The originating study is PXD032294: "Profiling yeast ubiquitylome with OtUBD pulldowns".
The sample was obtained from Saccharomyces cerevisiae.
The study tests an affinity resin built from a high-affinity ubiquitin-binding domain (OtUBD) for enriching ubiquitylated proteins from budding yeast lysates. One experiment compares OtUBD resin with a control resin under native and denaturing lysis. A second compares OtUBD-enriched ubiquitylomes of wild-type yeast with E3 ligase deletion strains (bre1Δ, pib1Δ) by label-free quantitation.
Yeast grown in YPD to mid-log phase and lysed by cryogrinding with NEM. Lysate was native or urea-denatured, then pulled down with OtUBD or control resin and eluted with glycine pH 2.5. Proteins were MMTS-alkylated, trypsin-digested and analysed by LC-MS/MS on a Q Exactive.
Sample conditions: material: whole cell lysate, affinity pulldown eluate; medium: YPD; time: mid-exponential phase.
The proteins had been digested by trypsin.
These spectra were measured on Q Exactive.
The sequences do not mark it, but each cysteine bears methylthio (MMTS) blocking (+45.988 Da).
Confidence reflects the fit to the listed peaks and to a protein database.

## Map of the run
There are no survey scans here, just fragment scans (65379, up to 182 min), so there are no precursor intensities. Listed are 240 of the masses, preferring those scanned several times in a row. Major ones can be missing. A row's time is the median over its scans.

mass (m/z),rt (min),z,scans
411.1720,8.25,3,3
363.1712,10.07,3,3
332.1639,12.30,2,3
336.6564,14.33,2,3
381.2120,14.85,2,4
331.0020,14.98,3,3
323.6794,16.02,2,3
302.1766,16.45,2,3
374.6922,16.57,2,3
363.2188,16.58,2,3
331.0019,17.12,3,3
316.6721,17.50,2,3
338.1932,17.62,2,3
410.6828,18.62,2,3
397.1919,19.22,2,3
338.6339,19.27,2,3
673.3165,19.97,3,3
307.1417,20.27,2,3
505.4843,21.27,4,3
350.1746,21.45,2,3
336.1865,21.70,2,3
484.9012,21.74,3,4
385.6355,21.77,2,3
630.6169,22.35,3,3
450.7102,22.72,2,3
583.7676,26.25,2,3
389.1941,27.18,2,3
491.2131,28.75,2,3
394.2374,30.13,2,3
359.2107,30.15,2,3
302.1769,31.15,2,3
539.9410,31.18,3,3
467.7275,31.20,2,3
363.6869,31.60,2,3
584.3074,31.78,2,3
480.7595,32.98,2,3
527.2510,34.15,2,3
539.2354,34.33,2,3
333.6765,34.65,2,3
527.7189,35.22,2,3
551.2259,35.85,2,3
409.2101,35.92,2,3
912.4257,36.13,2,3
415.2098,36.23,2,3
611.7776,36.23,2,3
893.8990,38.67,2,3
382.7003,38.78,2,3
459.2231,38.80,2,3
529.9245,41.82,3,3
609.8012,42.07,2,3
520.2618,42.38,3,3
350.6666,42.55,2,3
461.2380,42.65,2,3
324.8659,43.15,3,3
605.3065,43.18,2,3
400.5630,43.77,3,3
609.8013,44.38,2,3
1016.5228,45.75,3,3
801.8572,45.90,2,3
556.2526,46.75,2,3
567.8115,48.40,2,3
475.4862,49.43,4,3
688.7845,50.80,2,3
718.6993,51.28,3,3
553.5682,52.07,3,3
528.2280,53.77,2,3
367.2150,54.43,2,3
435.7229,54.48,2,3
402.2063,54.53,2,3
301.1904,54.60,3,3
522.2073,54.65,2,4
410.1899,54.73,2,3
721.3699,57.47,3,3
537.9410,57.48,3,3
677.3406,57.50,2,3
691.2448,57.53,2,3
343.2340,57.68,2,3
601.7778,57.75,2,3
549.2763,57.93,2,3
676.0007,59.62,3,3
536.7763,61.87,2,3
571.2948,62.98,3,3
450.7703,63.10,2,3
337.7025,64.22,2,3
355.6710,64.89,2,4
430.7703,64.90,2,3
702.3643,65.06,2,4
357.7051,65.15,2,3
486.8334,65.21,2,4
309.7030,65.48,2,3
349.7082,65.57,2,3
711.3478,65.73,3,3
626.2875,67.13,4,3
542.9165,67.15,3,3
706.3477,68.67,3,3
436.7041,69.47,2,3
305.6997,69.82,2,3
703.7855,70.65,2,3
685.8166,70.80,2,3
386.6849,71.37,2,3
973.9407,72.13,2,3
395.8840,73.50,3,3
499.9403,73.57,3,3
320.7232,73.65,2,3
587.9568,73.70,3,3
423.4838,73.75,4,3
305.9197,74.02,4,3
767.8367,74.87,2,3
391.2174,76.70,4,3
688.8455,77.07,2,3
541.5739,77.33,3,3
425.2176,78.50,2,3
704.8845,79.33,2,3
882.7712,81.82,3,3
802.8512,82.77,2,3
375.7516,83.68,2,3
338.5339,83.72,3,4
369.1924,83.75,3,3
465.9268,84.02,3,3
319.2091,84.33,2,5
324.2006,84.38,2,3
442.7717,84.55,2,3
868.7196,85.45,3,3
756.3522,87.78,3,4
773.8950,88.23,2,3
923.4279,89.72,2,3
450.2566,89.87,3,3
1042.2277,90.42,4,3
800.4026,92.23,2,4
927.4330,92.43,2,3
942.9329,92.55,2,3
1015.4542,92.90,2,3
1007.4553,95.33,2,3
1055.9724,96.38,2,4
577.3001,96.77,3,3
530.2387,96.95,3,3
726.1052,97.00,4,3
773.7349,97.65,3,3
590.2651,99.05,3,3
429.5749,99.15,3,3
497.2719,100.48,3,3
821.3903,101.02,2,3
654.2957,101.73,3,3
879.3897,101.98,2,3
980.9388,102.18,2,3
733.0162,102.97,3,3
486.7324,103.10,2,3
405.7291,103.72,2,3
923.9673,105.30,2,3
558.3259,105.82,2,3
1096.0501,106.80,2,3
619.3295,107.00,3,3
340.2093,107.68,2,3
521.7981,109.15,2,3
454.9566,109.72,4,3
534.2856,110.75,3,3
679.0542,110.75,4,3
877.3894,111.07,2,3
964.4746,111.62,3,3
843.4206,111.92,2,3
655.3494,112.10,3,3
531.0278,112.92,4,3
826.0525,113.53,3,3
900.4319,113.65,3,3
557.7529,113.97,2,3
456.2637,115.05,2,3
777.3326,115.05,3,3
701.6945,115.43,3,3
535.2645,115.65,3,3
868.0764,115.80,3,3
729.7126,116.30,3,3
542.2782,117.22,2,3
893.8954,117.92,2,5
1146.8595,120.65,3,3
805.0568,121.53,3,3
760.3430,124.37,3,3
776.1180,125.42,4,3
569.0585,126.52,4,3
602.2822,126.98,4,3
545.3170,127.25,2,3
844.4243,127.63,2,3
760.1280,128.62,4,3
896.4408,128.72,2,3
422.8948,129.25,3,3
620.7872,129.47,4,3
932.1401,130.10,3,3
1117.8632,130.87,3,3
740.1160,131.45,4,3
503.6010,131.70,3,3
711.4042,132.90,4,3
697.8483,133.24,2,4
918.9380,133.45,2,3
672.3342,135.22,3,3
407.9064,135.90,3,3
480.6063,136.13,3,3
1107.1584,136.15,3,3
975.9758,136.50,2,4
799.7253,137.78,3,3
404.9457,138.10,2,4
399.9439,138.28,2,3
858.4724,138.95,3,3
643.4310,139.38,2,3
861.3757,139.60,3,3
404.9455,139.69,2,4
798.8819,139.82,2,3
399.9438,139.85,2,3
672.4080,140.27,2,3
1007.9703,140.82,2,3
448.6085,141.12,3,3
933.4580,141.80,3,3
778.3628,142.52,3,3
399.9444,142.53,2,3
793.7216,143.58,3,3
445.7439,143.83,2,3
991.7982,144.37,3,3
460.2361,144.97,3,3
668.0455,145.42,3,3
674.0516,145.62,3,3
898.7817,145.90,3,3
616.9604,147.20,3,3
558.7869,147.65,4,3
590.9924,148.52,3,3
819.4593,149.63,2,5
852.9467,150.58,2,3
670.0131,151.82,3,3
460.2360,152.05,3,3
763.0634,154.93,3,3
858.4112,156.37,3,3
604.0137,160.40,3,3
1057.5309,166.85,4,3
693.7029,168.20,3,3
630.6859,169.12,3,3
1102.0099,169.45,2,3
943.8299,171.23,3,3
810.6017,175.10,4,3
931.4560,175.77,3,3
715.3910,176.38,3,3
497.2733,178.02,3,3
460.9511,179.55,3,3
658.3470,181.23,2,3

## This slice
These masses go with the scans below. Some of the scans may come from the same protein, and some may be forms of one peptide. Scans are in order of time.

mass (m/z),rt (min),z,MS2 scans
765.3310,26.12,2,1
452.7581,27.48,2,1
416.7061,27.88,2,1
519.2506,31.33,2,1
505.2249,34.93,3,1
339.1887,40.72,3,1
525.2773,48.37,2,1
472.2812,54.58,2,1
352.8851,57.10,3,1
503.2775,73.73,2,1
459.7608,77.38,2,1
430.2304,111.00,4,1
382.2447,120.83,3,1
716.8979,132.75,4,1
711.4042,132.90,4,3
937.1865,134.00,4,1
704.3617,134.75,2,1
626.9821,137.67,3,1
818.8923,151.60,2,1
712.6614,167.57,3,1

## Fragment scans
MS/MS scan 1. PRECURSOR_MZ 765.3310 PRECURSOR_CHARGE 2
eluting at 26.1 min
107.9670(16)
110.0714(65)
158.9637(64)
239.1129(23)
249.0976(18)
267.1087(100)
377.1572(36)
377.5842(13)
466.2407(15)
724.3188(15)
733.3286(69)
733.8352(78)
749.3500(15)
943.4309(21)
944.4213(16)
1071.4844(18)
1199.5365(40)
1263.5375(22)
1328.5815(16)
Marked peaks: 466.2407 [y4], 1263.5375 [y12], 267.1087 [b2], 249.0976 [b2-H2O], 377.1572 [b3-H2O], 239.1129 [a2], 733.3286 [precursor-CH4SO++], 110.0714 [H immonium], 733.8352 [precursor-CH4SO++ M+1]
Interpretation: HEQGAGHM(ox)AEGYAR - 60%
From: Acetolactate synthase catalytic subunit, mitochondrial (ILV2, P07342), if the peptide is right

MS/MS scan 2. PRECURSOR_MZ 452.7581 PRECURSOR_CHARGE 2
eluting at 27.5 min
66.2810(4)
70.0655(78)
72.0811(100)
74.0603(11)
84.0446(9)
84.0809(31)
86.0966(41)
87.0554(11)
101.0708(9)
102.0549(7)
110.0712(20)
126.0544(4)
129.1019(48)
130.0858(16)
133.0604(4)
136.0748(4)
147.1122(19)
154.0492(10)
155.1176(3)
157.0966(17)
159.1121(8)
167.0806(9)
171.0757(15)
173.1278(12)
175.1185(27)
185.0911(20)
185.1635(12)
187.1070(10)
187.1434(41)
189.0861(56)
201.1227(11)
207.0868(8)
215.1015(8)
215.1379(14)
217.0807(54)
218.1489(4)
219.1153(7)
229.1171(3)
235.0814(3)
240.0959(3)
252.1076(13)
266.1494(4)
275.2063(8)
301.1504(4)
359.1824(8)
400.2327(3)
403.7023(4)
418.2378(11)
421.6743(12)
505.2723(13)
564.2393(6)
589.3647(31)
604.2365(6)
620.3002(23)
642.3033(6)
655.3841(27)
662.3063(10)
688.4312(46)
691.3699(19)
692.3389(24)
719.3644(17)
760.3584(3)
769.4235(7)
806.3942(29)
Marked peaks: 147.1122 [y1], 275.2063 [y2], 589.3647 [y5], 688.4312 [y6], 217.0807 [b2], 129.1019 [y1-H2O], 130.0858 [y1-NH3], 400.2327 [y7-H2O++], 189.0861 [a2], 301.1504 [int VSN], 72.0811 [V immonium], 84.0446 [E-H2O immonium], 84.0809 [K-NH3 immonium], 86.0966 [L/I immonium], 87.0554 [N immonium], 102.0549 [E immonium]
Interpretation: SEVSNLKK - 98%
From: E3 ubiquitin-protein ligase BRE1 (BRE1, Q07457)

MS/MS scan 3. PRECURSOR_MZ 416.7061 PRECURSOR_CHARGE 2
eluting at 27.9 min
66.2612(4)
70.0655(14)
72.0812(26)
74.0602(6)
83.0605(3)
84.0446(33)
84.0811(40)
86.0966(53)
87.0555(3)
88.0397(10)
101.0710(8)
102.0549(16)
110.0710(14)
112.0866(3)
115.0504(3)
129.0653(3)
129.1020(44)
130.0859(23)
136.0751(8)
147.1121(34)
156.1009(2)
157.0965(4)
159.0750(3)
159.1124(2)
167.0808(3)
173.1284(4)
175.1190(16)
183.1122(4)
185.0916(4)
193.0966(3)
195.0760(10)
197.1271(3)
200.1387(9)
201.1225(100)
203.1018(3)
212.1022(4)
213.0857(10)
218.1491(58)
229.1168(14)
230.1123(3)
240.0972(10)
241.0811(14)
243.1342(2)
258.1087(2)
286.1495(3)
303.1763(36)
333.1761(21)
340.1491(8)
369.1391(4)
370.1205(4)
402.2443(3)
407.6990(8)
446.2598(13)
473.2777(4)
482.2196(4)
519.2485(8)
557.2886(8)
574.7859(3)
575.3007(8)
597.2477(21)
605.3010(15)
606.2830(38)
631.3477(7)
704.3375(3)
Marked peaks: 147.1121 [y1], 218.1491 [y2], 333.1761 [y3], 446.2598 [y4], 575.3007 [y5], 704.3375 [y6], 258.1087 [b2], 129.1020 [y1-H2O], 130.0859 [y1-NH3], 200.1387 [y2-H2O], 201.1225 [y2-NH3], 557.2886 [y5-H2O], 240.0972 [b2-H2O], 241.0811 [b2-NH3], 369.1391 [b3-H2O], 370.1205 [b3-NH3], 482.2196 [b4-H2O], 597.2477 [b5-H2O], 101.0710 [a1], 230.1123 [a2], 407.6990 [precursor-H2O++], 229.1168 [int LD], 243.1342 [int EL], 84.0446 [E-H2O immonium], 84.0811 [K-NH3 immonium], 86.0966 [L/I immonium], 88.0397 [D immonium], 102.0549 [E immonium]
Interpretation: QEELDAK - 99%
From: Acetolactate synthase catalytic subunit, mitochondrial (ILV2, P07342)

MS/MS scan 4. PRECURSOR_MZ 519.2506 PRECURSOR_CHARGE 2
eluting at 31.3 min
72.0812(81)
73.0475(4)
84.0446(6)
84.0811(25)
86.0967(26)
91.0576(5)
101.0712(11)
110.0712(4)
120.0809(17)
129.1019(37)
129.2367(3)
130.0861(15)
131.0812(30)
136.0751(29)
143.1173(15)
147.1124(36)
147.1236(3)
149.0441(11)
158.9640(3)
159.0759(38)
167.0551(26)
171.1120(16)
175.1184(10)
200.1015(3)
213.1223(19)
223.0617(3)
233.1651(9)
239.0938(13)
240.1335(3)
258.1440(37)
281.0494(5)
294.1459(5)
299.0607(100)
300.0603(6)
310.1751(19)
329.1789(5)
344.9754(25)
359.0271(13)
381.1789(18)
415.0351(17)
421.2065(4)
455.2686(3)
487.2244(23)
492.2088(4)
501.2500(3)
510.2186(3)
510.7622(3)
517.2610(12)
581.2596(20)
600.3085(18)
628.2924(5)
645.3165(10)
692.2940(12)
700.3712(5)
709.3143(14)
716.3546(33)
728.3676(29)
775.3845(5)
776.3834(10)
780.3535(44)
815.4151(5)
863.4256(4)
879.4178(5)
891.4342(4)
Marked peaks: 147.1124 [y1], 294.1459 [y2], 381.1789 [y3], 510.2186 [y4], 581.2596 [y5], 709.3143 [y6], 780.3535 [y7], 879.4178 [y8], 159.0759 [b2], 258.1440 [b3], 329.1789 [b4], 129.1019 [y1-H2O], 130.0861 [y1-NH3], 492.2088 [y4-H2O], 517.2610 [y5-CH4SO], 645.3165 [y6-CH4SO], 692.2940 [y6-NH3], 716.3546 [y7-CH4SO], 240.1335 [b3-H2O], 131.0812 [a2], 72.0812 [V immonium], 84.0446 [E-H2O immonium], 84.0811 [K-NH3 immonium], 101.0712 [Q immonium]
Interpretation: SAVAQAESM(ox)K - 99%
From: Small ribosomal subunit protein uS3 (RPS3, P05750)

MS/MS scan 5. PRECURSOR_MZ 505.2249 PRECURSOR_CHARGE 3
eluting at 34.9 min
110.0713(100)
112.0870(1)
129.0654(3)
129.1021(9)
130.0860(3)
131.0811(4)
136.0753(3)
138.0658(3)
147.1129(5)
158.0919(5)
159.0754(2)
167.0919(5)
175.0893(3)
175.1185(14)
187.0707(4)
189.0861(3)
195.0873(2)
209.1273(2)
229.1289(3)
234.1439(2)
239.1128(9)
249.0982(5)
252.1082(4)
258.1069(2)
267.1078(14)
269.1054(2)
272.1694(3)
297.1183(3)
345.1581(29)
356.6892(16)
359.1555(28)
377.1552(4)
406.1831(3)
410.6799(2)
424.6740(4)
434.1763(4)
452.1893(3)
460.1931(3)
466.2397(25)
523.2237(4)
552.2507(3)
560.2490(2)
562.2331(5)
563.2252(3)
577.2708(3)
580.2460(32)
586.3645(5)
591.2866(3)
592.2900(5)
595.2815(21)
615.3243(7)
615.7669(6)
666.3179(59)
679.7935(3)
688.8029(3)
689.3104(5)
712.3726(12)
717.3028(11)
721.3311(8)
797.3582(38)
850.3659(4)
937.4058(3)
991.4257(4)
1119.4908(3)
Marked peaks: 175.1185 [y1], 466.2397 [y4], 595.2815 [y5], 666.3179 [y6], 797.3582 [y7], 1119.4908 [y11], 560.2490 [y11++], 688.8029 [y13++], 267.1078 [b2], 452.1893 [b4], 523.2237 [b5], 580.2460 [b6], 717.3028 [b7], 359.1555 [b7++], 424.6740 [b8++], 460.1931 [b9++], 158.0919 [y1-NH3], 229.1289 [y2-NH3], 577.2708 [y5-H2O], 615.7669 [y12-NH3++], 679.7935 [y13-H2O++], 249.0982 [b2-H2O], 377.1552 [b3-H2O], 434.1763 [b4-H2O], 562.2331 [b6-H2O], 239.1128 [a2], 552.2507 [a6], 689.3104 [a7], 129.0654 [int GA], 159.0754 [int EG-CO], 167.0919 [int GH-CO], 187.0707 [int EG], 195.0873 [int GH], 258.1069 [int EQ], 269.1054 [int HM], 110.0713 [H immonium], 112.0870 [R-NH3 immonium], 136.0753 [Y immonium]
Interpretation: HEQGAGHMAEGYAR - 99%
From: Acetolactate synthase catalytic subunit, mitochondrial (ILV2, P07342)

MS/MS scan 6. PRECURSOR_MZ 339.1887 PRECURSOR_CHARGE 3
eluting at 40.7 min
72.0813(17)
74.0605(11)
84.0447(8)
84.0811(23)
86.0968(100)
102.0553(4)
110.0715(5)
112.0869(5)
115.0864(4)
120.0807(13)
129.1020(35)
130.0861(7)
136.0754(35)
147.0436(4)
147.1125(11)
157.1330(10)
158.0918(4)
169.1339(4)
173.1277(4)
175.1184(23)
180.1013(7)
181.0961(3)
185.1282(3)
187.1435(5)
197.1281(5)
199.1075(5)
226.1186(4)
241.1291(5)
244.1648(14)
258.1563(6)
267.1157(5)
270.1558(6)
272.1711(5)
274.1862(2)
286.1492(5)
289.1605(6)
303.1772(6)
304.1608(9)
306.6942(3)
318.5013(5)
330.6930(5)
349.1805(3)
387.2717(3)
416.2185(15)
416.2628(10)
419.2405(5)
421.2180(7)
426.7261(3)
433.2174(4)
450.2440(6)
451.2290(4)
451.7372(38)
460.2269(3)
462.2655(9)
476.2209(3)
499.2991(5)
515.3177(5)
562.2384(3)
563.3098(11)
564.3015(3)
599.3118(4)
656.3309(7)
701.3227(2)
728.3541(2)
Marked peaks: 175.1184 [y1], 304.1608 [y2], 416.2185 [y6++], 451.7372 [y7++], 185.1282 [b2], 158.0918 [y1-NH3], 286.1492 [y2-H2O], 701.3227 [y5-NH3], 157.1330 [a2], 84.0447 [E-H2O immonium], 86.0968 [L/I immonium], 102.0553 [E immonium], 112.0869 [R-NH3 immonium]
Interpretation: LALREEER - 99%
From: Protein MAK16 (MAK16, P10962)

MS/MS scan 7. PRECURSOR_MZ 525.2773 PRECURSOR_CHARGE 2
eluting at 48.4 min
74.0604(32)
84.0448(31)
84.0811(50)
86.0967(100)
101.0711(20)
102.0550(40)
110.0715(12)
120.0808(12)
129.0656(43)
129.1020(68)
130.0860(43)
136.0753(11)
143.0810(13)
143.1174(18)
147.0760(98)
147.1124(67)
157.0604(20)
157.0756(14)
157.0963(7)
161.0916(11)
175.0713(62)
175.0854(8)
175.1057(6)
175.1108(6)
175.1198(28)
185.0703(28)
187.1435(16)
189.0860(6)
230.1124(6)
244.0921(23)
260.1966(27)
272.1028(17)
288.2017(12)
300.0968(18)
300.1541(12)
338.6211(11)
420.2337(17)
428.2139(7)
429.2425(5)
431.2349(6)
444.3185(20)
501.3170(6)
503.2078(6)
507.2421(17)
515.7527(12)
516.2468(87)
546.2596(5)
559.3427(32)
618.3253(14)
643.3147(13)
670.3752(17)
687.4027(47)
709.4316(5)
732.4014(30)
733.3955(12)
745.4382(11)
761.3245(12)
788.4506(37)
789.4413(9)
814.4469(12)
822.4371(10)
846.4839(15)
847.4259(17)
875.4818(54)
Marked peaks: 147.1124 [y1], 260.1966 [y2], 444.3185 [y4], 559.3427 [y5], 687.4027 [y6], 788.4506 [y7], 875.4818 [y8], 175.0713 [b2], 129.1020 [y1-H2O], 130.0860 [y1-NH3], 670.3752 [y6-NH3], 429.2425 [y8-H2O++], 157.0604 [b2-H2O], 244.0921 [b3-H2O], 147.0760 [a2], 161.0916 [int ST-CO], 189.0860 [int ST], 230.1124 [int TQ], 300.1541 [int DAL], 428.2139 [int QDAL], 74.0604 [T immonium], 84.0448 [Q-NH3 immonium], 84.0811 [K-NH3 immonium], 86.0967 [L/I immonium], 101.0711 [Q immonium]
Interpretation: SSSTQDALIK - 99%
From: E3 ubiquitin-protein ligase BRE1 (BRE1, Q07457)

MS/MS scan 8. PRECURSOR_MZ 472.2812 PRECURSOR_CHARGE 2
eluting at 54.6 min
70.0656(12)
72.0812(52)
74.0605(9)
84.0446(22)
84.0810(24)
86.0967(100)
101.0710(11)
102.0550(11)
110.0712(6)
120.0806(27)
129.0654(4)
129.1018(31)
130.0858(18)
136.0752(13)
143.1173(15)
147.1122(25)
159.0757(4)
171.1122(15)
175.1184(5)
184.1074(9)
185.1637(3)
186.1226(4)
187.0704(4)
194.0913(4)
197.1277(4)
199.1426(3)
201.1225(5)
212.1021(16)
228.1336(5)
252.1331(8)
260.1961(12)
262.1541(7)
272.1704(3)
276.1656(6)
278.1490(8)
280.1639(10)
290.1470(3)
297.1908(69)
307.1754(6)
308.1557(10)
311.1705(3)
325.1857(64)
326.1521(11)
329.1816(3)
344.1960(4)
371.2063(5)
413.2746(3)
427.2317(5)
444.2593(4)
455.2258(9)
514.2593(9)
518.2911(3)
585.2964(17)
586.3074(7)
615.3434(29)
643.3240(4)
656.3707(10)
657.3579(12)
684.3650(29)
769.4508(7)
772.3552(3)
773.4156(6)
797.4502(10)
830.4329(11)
Marked peaks: -
Interpretation: not identified
Several fragments fit a peptide of similar m/z: LGGTPLETR, 2+, precursor 472.26. Ions: 171.1122 [b2], 175.1184 [y1], 228.1336 [b3], 276.1656 [y2], 329.1816 [b4], 518.2911 [y4], 615.3434 [y5], 773.4156 [y7], 830.4329 [y8]

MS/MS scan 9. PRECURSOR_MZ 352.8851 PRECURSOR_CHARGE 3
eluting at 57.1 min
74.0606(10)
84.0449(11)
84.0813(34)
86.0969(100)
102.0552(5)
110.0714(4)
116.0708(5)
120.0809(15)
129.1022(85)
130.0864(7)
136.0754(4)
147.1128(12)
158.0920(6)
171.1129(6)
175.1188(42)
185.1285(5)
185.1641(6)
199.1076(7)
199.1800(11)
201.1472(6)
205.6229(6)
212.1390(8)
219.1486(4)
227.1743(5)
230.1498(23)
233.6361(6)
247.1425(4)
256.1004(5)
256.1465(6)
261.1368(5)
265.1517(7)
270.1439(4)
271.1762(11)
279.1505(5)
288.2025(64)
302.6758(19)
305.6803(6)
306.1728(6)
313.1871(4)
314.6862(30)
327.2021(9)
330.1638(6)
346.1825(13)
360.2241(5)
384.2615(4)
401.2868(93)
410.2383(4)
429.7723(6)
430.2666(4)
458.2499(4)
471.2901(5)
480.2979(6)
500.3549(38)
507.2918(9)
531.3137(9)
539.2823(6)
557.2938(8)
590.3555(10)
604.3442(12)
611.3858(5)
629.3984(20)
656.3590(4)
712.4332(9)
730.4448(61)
Marked peaks: 175.1188 [y1], 288.2025 [y2], 401.2868 [y3], 201.1472 [y3++], 500.3549 [y4], 629.3984 [y5], 730.4448 [y6], 429.7723 [y7++], 480.2979 [y8++], 199.1076 [b2], 327.2021 [b3], 557.2938 [b5], 279.1505 [b5++], 656.3590 [b6], 158.0920 [y1-NH3], 271.1762 [y2-NH3], 384.2615 [y3-NH3], 611.3858 [y5-H2O], 712.4332 [y6-H2O], 471.2901 [y8-H2O++], 410.2383 [b4-H2O], 205.6229 [b4-H2O++], 539.2823 [b5-H2O], 270.1439 [b5-H2O++], 171.1129 [a2], 199.1800 [int II-CO], 212.1390 [int TK-H2O], 227.1743 [int II], 230.1498 [int TK], 330.1638 [int TEV], 74.0606 [T immonium], 84.0449 [E-H2O immonium], 84.0813 [K-NH3 immonium], 86.0969 [L/I immonium], 102.0552 [E immonium]
Interpretation: PTKTEVIIR - 99%
From: Small ribosomal subunit protein uS3 (RPS3, P05750)

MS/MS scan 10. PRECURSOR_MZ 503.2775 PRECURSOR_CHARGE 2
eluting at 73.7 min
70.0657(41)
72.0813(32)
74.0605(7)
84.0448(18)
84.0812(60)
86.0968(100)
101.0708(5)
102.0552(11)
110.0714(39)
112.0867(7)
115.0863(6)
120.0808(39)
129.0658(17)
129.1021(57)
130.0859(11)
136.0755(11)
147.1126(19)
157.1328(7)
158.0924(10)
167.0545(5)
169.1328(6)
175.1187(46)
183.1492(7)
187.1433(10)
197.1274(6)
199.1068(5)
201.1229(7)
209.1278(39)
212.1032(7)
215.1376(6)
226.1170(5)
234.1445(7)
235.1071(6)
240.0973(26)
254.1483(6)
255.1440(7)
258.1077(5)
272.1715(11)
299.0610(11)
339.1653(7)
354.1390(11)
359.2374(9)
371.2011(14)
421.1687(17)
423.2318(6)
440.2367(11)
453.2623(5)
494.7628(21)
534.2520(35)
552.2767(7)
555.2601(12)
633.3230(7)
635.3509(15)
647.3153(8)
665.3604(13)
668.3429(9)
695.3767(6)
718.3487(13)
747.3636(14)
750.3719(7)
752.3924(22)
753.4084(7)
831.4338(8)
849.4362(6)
Marked peaks: 175.1187 [y1], 359.2374 [y3], 635.3509 [y5], 750.3719 [y6], 849.4362 [y7], 371.2011 [b3], 647.3153 [b5], 718.3487 [b6], 831.4338 [b7], 158.0924 [y1-NH3], 494.7628 [precursor-NH3++], 72.0813 [V immonium], 84.0448 [E-H2O immonium], 86.0968 [L/I immonium], 102.0552 [E immonium], 112.0867 [R-NH3 immonium], 120.0808 [F immonium]
Interpretation: RVDFEALR - 99%
From: E3 ubiquitin-protein ligase BRE1 (BRE1, Q07457)

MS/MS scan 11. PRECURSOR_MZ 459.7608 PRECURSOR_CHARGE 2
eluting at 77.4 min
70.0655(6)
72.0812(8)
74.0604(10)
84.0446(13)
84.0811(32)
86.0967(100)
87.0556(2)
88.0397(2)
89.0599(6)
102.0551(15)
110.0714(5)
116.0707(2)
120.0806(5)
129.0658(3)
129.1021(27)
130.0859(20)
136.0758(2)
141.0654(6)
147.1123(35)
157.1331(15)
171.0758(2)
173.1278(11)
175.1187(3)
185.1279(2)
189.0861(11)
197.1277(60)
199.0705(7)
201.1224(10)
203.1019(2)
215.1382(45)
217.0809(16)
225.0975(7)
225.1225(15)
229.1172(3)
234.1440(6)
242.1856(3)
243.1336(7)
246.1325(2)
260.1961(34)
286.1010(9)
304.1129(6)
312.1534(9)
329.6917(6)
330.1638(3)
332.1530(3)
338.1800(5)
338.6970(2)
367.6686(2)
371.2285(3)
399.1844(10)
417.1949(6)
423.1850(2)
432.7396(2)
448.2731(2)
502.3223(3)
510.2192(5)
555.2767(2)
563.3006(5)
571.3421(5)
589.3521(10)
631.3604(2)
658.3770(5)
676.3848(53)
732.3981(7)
Marked peaks: 147.1123 [y1], 260.1961 [y2], 589.3521 [y5], 676.3848 [y6], 338.6970 [y6++], 243.1336 [b2], 330.1638 [b3], 129.1021 [y1-H2O], 130.0859 [y1-NH3], 242.1856 [y2-H2O], 571.3421 [y5-H2O], 658.3770 [y6-H2O], 329.6917 [y6-H2O++], 225.1225 [b2-H2O], 312.1534 [b3-H2O], 102.0551 [a1], 215.1382 [a2], 173.1278 [int LS-CO], 189.0861 [int SE-CO], 199.0705 [int SE-H2O], 201.1224 [int LS], 217.0809 [int SE], 286.1010 [int SES-H2O], 304.1129 [int SES], 417.1949 [int LSES], 84.0446 [E-H2O immonium], 84.0811 [K-NH3 immonium], 86.0967 [L/I immonium]
Interpretation: ELSESILK - 60%

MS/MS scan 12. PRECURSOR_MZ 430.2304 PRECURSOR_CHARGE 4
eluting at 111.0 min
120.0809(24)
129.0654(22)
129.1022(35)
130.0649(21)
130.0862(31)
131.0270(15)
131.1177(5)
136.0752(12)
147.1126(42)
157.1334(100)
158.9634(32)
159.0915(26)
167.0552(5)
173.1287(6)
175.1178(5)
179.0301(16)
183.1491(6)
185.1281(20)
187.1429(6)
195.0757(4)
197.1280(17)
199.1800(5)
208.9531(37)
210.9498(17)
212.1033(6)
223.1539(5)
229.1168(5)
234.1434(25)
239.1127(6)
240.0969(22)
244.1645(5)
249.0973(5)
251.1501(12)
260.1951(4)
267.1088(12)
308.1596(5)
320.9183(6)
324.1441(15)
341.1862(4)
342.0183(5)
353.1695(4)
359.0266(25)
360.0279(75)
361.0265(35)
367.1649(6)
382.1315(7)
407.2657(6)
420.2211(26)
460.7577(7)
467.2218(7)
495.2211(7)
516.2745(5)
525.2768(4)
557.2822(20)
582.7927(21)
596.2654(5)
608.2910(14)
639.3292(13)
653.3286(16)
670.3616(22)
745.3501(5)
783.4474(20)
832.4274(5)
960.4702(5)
Marked peaks: 147.1126 [y1], 234.1434 [y2], 420.2211 [y3], 557.2822 [y4], 670.3616 [y5], 783.4474 [y6], 460.7577 [y7++], 525.2768 [y8++], 582.7927 [y9++], 639.3292 [y10++], 185.1281 [b2], 129.1022 [y1-H2O], 130.0862 [y1-NH3], 653.3286 [y5-NH3], 516.2745 [y8-H2O++], 157.1334 [a2], 382.1315 [int DEH], 495.2211 [int IDEH], 159.0915 [W immonium]
Interpretation: ALQQIDEHLLHWSK - 99%
From: Protein MAK16 (MAK16, P10962)

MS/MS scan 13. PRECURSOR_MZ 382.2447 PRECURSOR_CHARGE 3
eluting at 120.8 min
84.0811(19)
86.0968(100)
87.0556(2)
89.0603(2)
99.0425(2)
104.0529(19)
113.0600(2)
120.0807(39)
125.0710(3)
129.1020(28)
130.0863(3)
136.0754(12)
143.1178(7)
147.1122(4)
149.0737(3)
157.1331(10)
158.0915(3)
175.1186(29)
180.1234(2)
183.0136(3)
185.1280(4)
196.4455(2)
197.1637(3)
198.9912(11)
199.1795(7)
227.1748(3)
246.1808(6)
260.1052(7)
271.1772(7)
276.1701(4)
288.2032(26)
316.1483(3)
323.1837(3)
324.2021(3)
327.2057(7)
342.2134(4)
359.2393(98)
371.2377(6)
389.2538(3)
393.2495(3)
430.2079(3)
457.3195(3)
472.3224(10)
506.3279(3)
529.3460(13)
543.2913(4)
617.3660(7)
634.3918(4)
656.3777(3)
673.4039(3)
Marked peaks: 175.1186 [y1], 288.2032 [y2], 359.2393 [y3], 180.1234 [y3++], 472.3224 [y4], 529.3460 [y5], 276.1701 [b2], 389.2538 [b3], 673.4039 [b6], 158.0915 [y1-NH3], 271.1772 [y2-NH3], 342.2134 [y3-NH3], 656.3777 [b6-NH3], 157.1331 [int LA-CO], 185.1280 [int LA], 199.1795 [int LL-CO], 227.1748 [int LL], 84.0811 [K-NH3 immonium], 86.0968 [L/I immonium], 87.0556 [N immonium], 120.0807 [F immonium]
Interpretation: FKLLNGLAIR - 99%
From: Small ribosomal subunit protein uS3 (RPS3, P05750)

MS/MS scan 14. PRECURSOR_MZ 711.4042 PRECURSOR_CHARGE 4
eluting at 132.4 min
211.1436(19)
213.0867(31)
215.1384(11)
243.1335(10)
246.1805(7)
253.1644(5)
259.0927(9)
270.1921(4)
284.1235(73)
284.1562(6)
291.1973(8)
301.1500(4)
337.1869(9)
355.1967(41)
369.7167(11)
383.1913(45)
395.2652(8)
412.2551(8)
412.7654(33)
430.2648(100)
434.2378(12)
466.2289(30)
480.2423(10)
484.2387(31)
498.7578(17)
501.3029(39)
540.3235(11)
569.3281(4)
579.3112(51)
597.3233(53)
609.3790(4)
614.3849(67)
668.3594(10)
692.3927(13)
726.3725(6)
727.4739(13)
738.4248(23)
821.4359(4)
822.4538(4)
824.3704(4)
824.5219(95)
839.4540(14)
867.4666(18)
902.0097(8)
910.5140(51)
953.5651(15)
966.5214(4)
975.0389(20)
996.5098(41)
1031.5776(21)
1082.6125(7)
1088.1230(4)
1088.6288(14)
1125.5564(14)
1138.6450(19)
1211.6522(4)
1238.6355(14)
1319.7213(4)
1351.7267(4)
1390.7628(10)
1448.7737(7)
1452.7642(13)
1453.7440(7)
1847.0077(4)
Marked peaks: 246.1805 [y2], 430.2648 [y4], 501.3029 [y5], 614.3849 [y6], 727.4739 [y7], 824.5219 [y8], 412.7654 [y8++], 953.5651 [y9], 1082.6125 [y10], 1211.6522 [y11], 412.2551 [y4-H2O], 597.3233 [y11-H2O++], 284.1235 [int PDA], 337.1869 [int EPK-H2O], 355.1967 [int EPK], 383.1913 [int PDAV], 395.2652 [int PILA], 484.2387 [int EPKE]
Interpretation: TGPKALPDAVTIIEPKEEEPILAPSVK - 90%
From: Small ribosomal subunit protein uS3 (RPS3, P05750)

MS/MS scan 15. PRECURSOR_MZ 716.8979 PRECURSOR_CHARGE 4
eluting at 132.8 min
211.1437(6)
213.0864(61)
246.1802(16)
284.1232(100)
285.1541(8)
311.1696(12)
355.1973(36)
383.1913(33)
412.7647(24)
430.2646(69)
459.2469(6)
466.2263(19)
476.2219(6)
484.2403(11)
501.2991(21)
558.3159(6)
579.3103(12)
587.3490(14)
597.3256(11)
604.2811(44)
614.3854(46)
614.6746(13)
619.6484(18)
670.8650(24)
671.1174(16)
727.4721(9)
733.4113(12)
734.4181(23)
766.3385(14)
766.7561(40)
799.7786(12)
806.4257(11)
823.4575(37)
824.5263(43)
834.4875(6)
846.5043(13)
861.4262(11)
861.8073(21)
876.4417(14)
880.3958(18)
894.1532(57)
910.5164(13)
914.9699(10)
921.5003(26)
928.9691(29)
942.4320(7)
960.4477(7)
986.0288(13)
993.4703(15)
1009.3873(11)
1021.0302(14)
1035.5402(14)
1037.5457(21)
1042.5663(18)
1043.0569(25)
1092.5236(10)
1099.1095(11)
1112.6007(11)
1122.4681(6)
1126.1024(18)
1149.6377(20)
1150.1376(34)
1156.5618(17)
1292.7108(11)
Marked peaks: 246.1802 [y2], 430.2646 [y4], 501.2991 [y5], 614.3854 [y6], 727.4721 [y7], 824.5263 [y8], 412.7647 [y8++], 1043.0569 [y19++], 1021.0302 [b19++], 1126.1024 [b21++], 597.3256 [y11-H2O++], 284.1232 [int PDA], 355.1973 [int PKE], 383.1913 [int PDAV], 484.2403 [int PKEE]
Interpretation: TGPKALPDAVTIIEPKEEEPILAPSVK, carrying a sodium ion in place of a proton (+21.982 Da) at an undetermined site - 40%
From: Small ribosomal subunit protein uS3 (RPS3, P05750), if the peptide is right

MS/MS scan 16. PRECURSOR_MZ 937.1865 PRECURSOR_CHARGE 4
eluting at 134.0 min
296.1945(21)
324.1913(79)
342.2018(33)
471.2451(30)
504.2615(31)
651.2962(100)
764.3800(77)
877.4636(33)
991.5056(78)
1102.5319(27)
Marked peaks: 504.2615 [y4], 651.2962 [y5], 764.3800 [y6], 877.4636 [y7], 991.5056 [y8], 342.2018 [b3], 471.2451 [b4], 1102.5319 [y9-NH3], 324.1913 [b3-H2O]
Interpretation: EVIEPYGFYAHAGHSYSSTSINDTQNLLM(ox)EEVK - 60%
From: D-serine dehydratase (DSD1, P53095), if the peptide is right

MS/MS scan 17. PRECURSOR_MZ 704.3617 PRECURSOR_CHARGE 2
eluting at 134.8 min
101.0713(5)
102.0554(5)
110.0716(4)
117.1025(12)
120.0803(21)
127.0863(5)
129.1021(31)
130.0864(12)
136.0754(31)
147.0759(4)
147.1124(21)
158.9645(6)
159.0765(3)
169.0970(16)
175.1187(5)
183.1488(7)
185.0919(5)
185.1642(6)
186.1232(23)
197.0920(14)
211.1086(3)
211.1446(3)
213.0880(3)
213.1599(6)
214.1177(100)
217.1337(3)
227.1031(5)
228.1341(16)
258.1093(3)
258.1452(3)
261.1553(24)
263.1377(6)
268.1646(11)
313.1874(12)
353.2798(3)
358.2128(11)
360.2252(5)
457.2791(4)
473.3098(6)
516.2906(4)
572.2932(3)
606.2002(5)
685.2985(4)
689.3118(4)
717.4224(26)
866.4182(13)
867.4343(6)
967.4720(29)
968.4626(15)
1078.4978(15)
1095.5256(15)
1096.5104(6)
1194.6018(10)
Marked peaks: 147.1124 [y1], 261.1553 [y2], 360.2252 [y3], 473.3098 [y4], 717.4224 [y6], 866.4182 [y7], 967.4720 [y8], 1095.5256 [y9], 1194.6018 [y10], 214.1177 [b2], 313.1874 [b3], 129.1021 [y1-H2O], 130.0864 [y1-NH3], 1078.4978 [y9-NH3], 197.0920 [b2-NH3], 186.1232 [a2], 185.1642 [int LV-CO], 213.1599 [int LV], 228.1341 [int VQ], 358.2128 [int PFL], 457.2791 [int PFLV], 101.0713 [Q immonium], 120.0803 [F immonium]
Interpretation: VNVQTCPFLVNK - 99%
From: Phosducin-like protein 1 (PLP1, Q04004)

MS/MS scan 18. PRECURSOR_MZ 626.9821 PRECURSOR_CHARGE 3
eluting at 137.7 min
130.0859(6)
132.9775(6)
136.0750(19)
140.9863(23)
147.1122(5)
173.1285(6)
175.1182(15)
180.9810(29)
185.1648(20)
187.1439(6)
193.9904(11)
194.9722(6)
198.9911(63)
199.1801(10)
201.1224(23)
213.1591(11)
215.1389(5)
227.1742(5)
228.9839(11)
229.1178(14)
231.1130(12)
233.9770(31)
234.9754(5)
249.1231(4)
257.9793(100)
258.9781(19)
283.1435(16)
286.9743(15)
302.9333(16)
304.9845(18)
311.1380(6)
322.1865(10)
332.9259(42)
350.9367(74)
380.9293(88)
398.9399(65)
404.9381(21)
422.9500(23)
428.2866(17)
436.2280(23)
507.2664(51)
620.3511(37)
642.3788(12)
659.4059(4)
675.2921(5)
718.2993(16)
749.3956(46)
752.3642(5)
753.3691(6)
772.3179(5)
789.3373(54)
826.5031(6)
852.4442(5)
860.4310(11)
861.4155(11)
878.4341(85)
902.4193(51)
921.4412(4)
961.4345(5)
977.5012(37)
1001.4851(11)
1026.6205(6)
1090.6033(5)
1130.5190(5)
Marked peaks: 175.1182 [y1], 322.1865 [y2], 436.2280 [y3], 507.2664 [y4], 620.3511 [y5], 749.3956 [y6], 878.4341 [y7], 977.5012 [y8], 718.2993 [b7], 789.3373 [b8], 902.4193 [b9], 1001.4851 [b10], 1130.5190 [b11], 860.4310 [y7-H2O], 861.4155 [y7-NH3], 283.1435 [b3-NH3], 772.3179 [b8-NH3]
Interpretation: NKGSSDEALVEELANFR - 90%
From: E3 ubiquitin-protein ligase BRE1 (BRE1, Q07457)

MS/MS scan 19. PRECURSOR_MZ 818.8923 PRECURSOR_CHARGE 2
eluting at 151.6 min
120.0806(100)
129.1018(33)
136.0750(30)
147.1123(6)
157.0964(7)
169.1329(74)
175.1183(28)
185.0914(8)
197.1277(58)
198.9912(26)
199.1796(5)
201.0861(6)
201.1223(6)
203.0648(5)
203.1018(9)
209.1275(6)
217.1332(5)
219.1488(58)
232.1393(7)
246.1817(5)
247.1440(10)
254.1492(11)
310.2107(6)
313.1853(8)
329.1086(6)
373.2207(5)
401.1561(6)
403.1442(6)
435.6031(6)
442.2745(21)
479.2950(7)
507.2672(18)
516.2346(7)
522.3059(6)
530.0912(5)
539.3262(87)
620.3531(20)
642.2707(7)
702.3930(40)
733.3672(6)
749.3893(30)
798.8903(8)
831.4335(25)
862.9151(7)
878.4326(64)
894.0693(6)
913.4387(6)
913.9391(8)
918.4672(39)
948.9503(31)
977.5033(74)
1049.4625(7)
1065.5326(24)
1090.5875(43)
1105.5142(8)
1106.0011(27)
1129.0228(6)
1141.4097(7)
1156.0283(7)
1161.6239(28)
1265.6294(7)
Compared with scan 18, the neutral mass is about 242.15 Da lighter. Recurring here: that scan's y1, y4, y5, y6, y7 and y8.
Marked peaks: 175.1183 [y1], 507.2672 [y4], 620.3531 [y5], 749.3893 [y6], 878.4326 [y7], 977.5033 [y8], 1090.5875 [y9], 1161.6239 [y10], 329.1086 [b4-H2O], 642.2707 [b7-H2O], 403.1442 [int SDEA], 120.0806 [F immonium]
Interpretation: GSSDEALVEELANFR - 99%
From: E3 ubiquitin-protein ligase BRE1 (BRE1, Q07457)

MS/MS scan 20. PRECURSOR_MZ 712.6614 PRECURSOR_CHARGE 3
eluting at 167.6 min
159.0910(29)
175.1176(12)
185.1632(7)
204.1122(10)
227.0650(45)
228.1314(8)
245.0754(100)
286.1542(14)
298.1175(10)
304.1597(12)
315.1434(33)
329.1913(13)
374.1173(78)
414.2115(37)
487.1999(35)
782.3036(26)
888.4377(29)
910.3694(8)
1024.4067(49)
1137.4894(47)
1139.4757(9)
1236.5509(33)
Marked peaks: 175.1176 [y1], 782.3036 [y6], 910.3694 [y7], 1024.4067 [y8], 1137.4894 [y9], 1236.5509 [y10], 245.0754 [b2], 374.1173 [b3], 487.1999 [b4], 227.0650 [b2-H2O], 228.1314 [int QV], 286.1542 [int VW], 315.1434 [int WQ], 414.2115 [int VWQ], 159.0910 [W immonium]
Interpretation: (ac)-SDEIVWQVINQSFCSHR - 99%
From: Protein MAK16 (MAK16, P10962)

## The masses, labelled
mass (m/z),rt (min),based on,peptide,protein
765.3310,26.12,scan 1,HEQGAGHM(ox)AEGYAR (uncertain),"ILV2, if the peptide is right"
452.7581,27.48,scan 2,SEVSNLKK,BRE1
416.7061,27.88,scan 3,QEELDAK,ILV2
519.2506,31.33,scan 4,SAVAQAESM(ox)K,RPS3
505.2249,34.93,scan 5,HEQGAGHMAEGYAR,ILV2
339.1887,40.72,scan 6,LALREEER,MAK16
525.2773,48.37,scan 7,SSSTQDALIK,BRE1
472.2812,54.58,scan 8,unassigned,-
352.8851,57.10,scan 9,PTKTEVIIR,RPS3
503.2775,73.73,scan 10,RVDFEALR,BRE1
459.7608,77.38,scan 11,ELSESILK (uncertain),-
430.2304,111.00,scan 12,ALQQIDEHLLHWSK,MAK16
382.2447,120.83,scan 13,FKLLNGLAIR,RPS3
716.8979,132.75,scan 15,"TGPKALPDAVTIIEPKEEEPILAPSVK and a sodium ion in place of a proton (+21.982 Da), position not fixed by the fragments (only a guess)","RPS3, if the peptide is right"
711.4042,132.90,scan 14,TGPKALPDAVTIIEPKEEEPILAPSVK,RPS3
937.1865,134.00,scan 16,EVIEPYGFYAHAGHSYSSTSINDTQNLLM(ox)EEVK (uncertain),"DSD1, if the peptide is right"
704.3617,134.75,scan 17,VNVQTCPFLVNK,PLP1
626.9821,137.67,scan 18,NKGSSDEALVEELANFR,BRE1
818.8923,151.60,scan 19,GSSDEALVEELANFR,BRE1
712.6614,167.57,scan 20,(ac)-SDEIVWQVINQSFCSHR,MAK16

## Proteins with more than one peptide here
- Scans 2, 7, 10, 18 and 19: 5 peptides of E3 ubiquitin-protein ligase BRE1 (BRE1, Q07457). These scans cover residues 42-49, 293-300, 434-443 and 627-643 of its 700 residues.
- Scans 3 and 5: 2 peptides of Acetolactate synthase catalytic subunit, mitochondrial (ILV2, P07342). These scans cover residues 138-151 and 622-628 of its 687 residues. Scan 1 may belong here too.
- Scans 4, 9, 13 and 14: 4 peptides of Small ribosomal subunit protein uS3 (RPS3, P05750). These scans cover residues 43-51, 97-116 and 197-223 of its 240 residues. Scan 15 may belong here too.
- Scans 6, 12 and 20: 3 peptides of Protein MAK16 (MAK16, P10962). These scans cover residues 2-18, 89-102 and 125-132 of its 306 residues.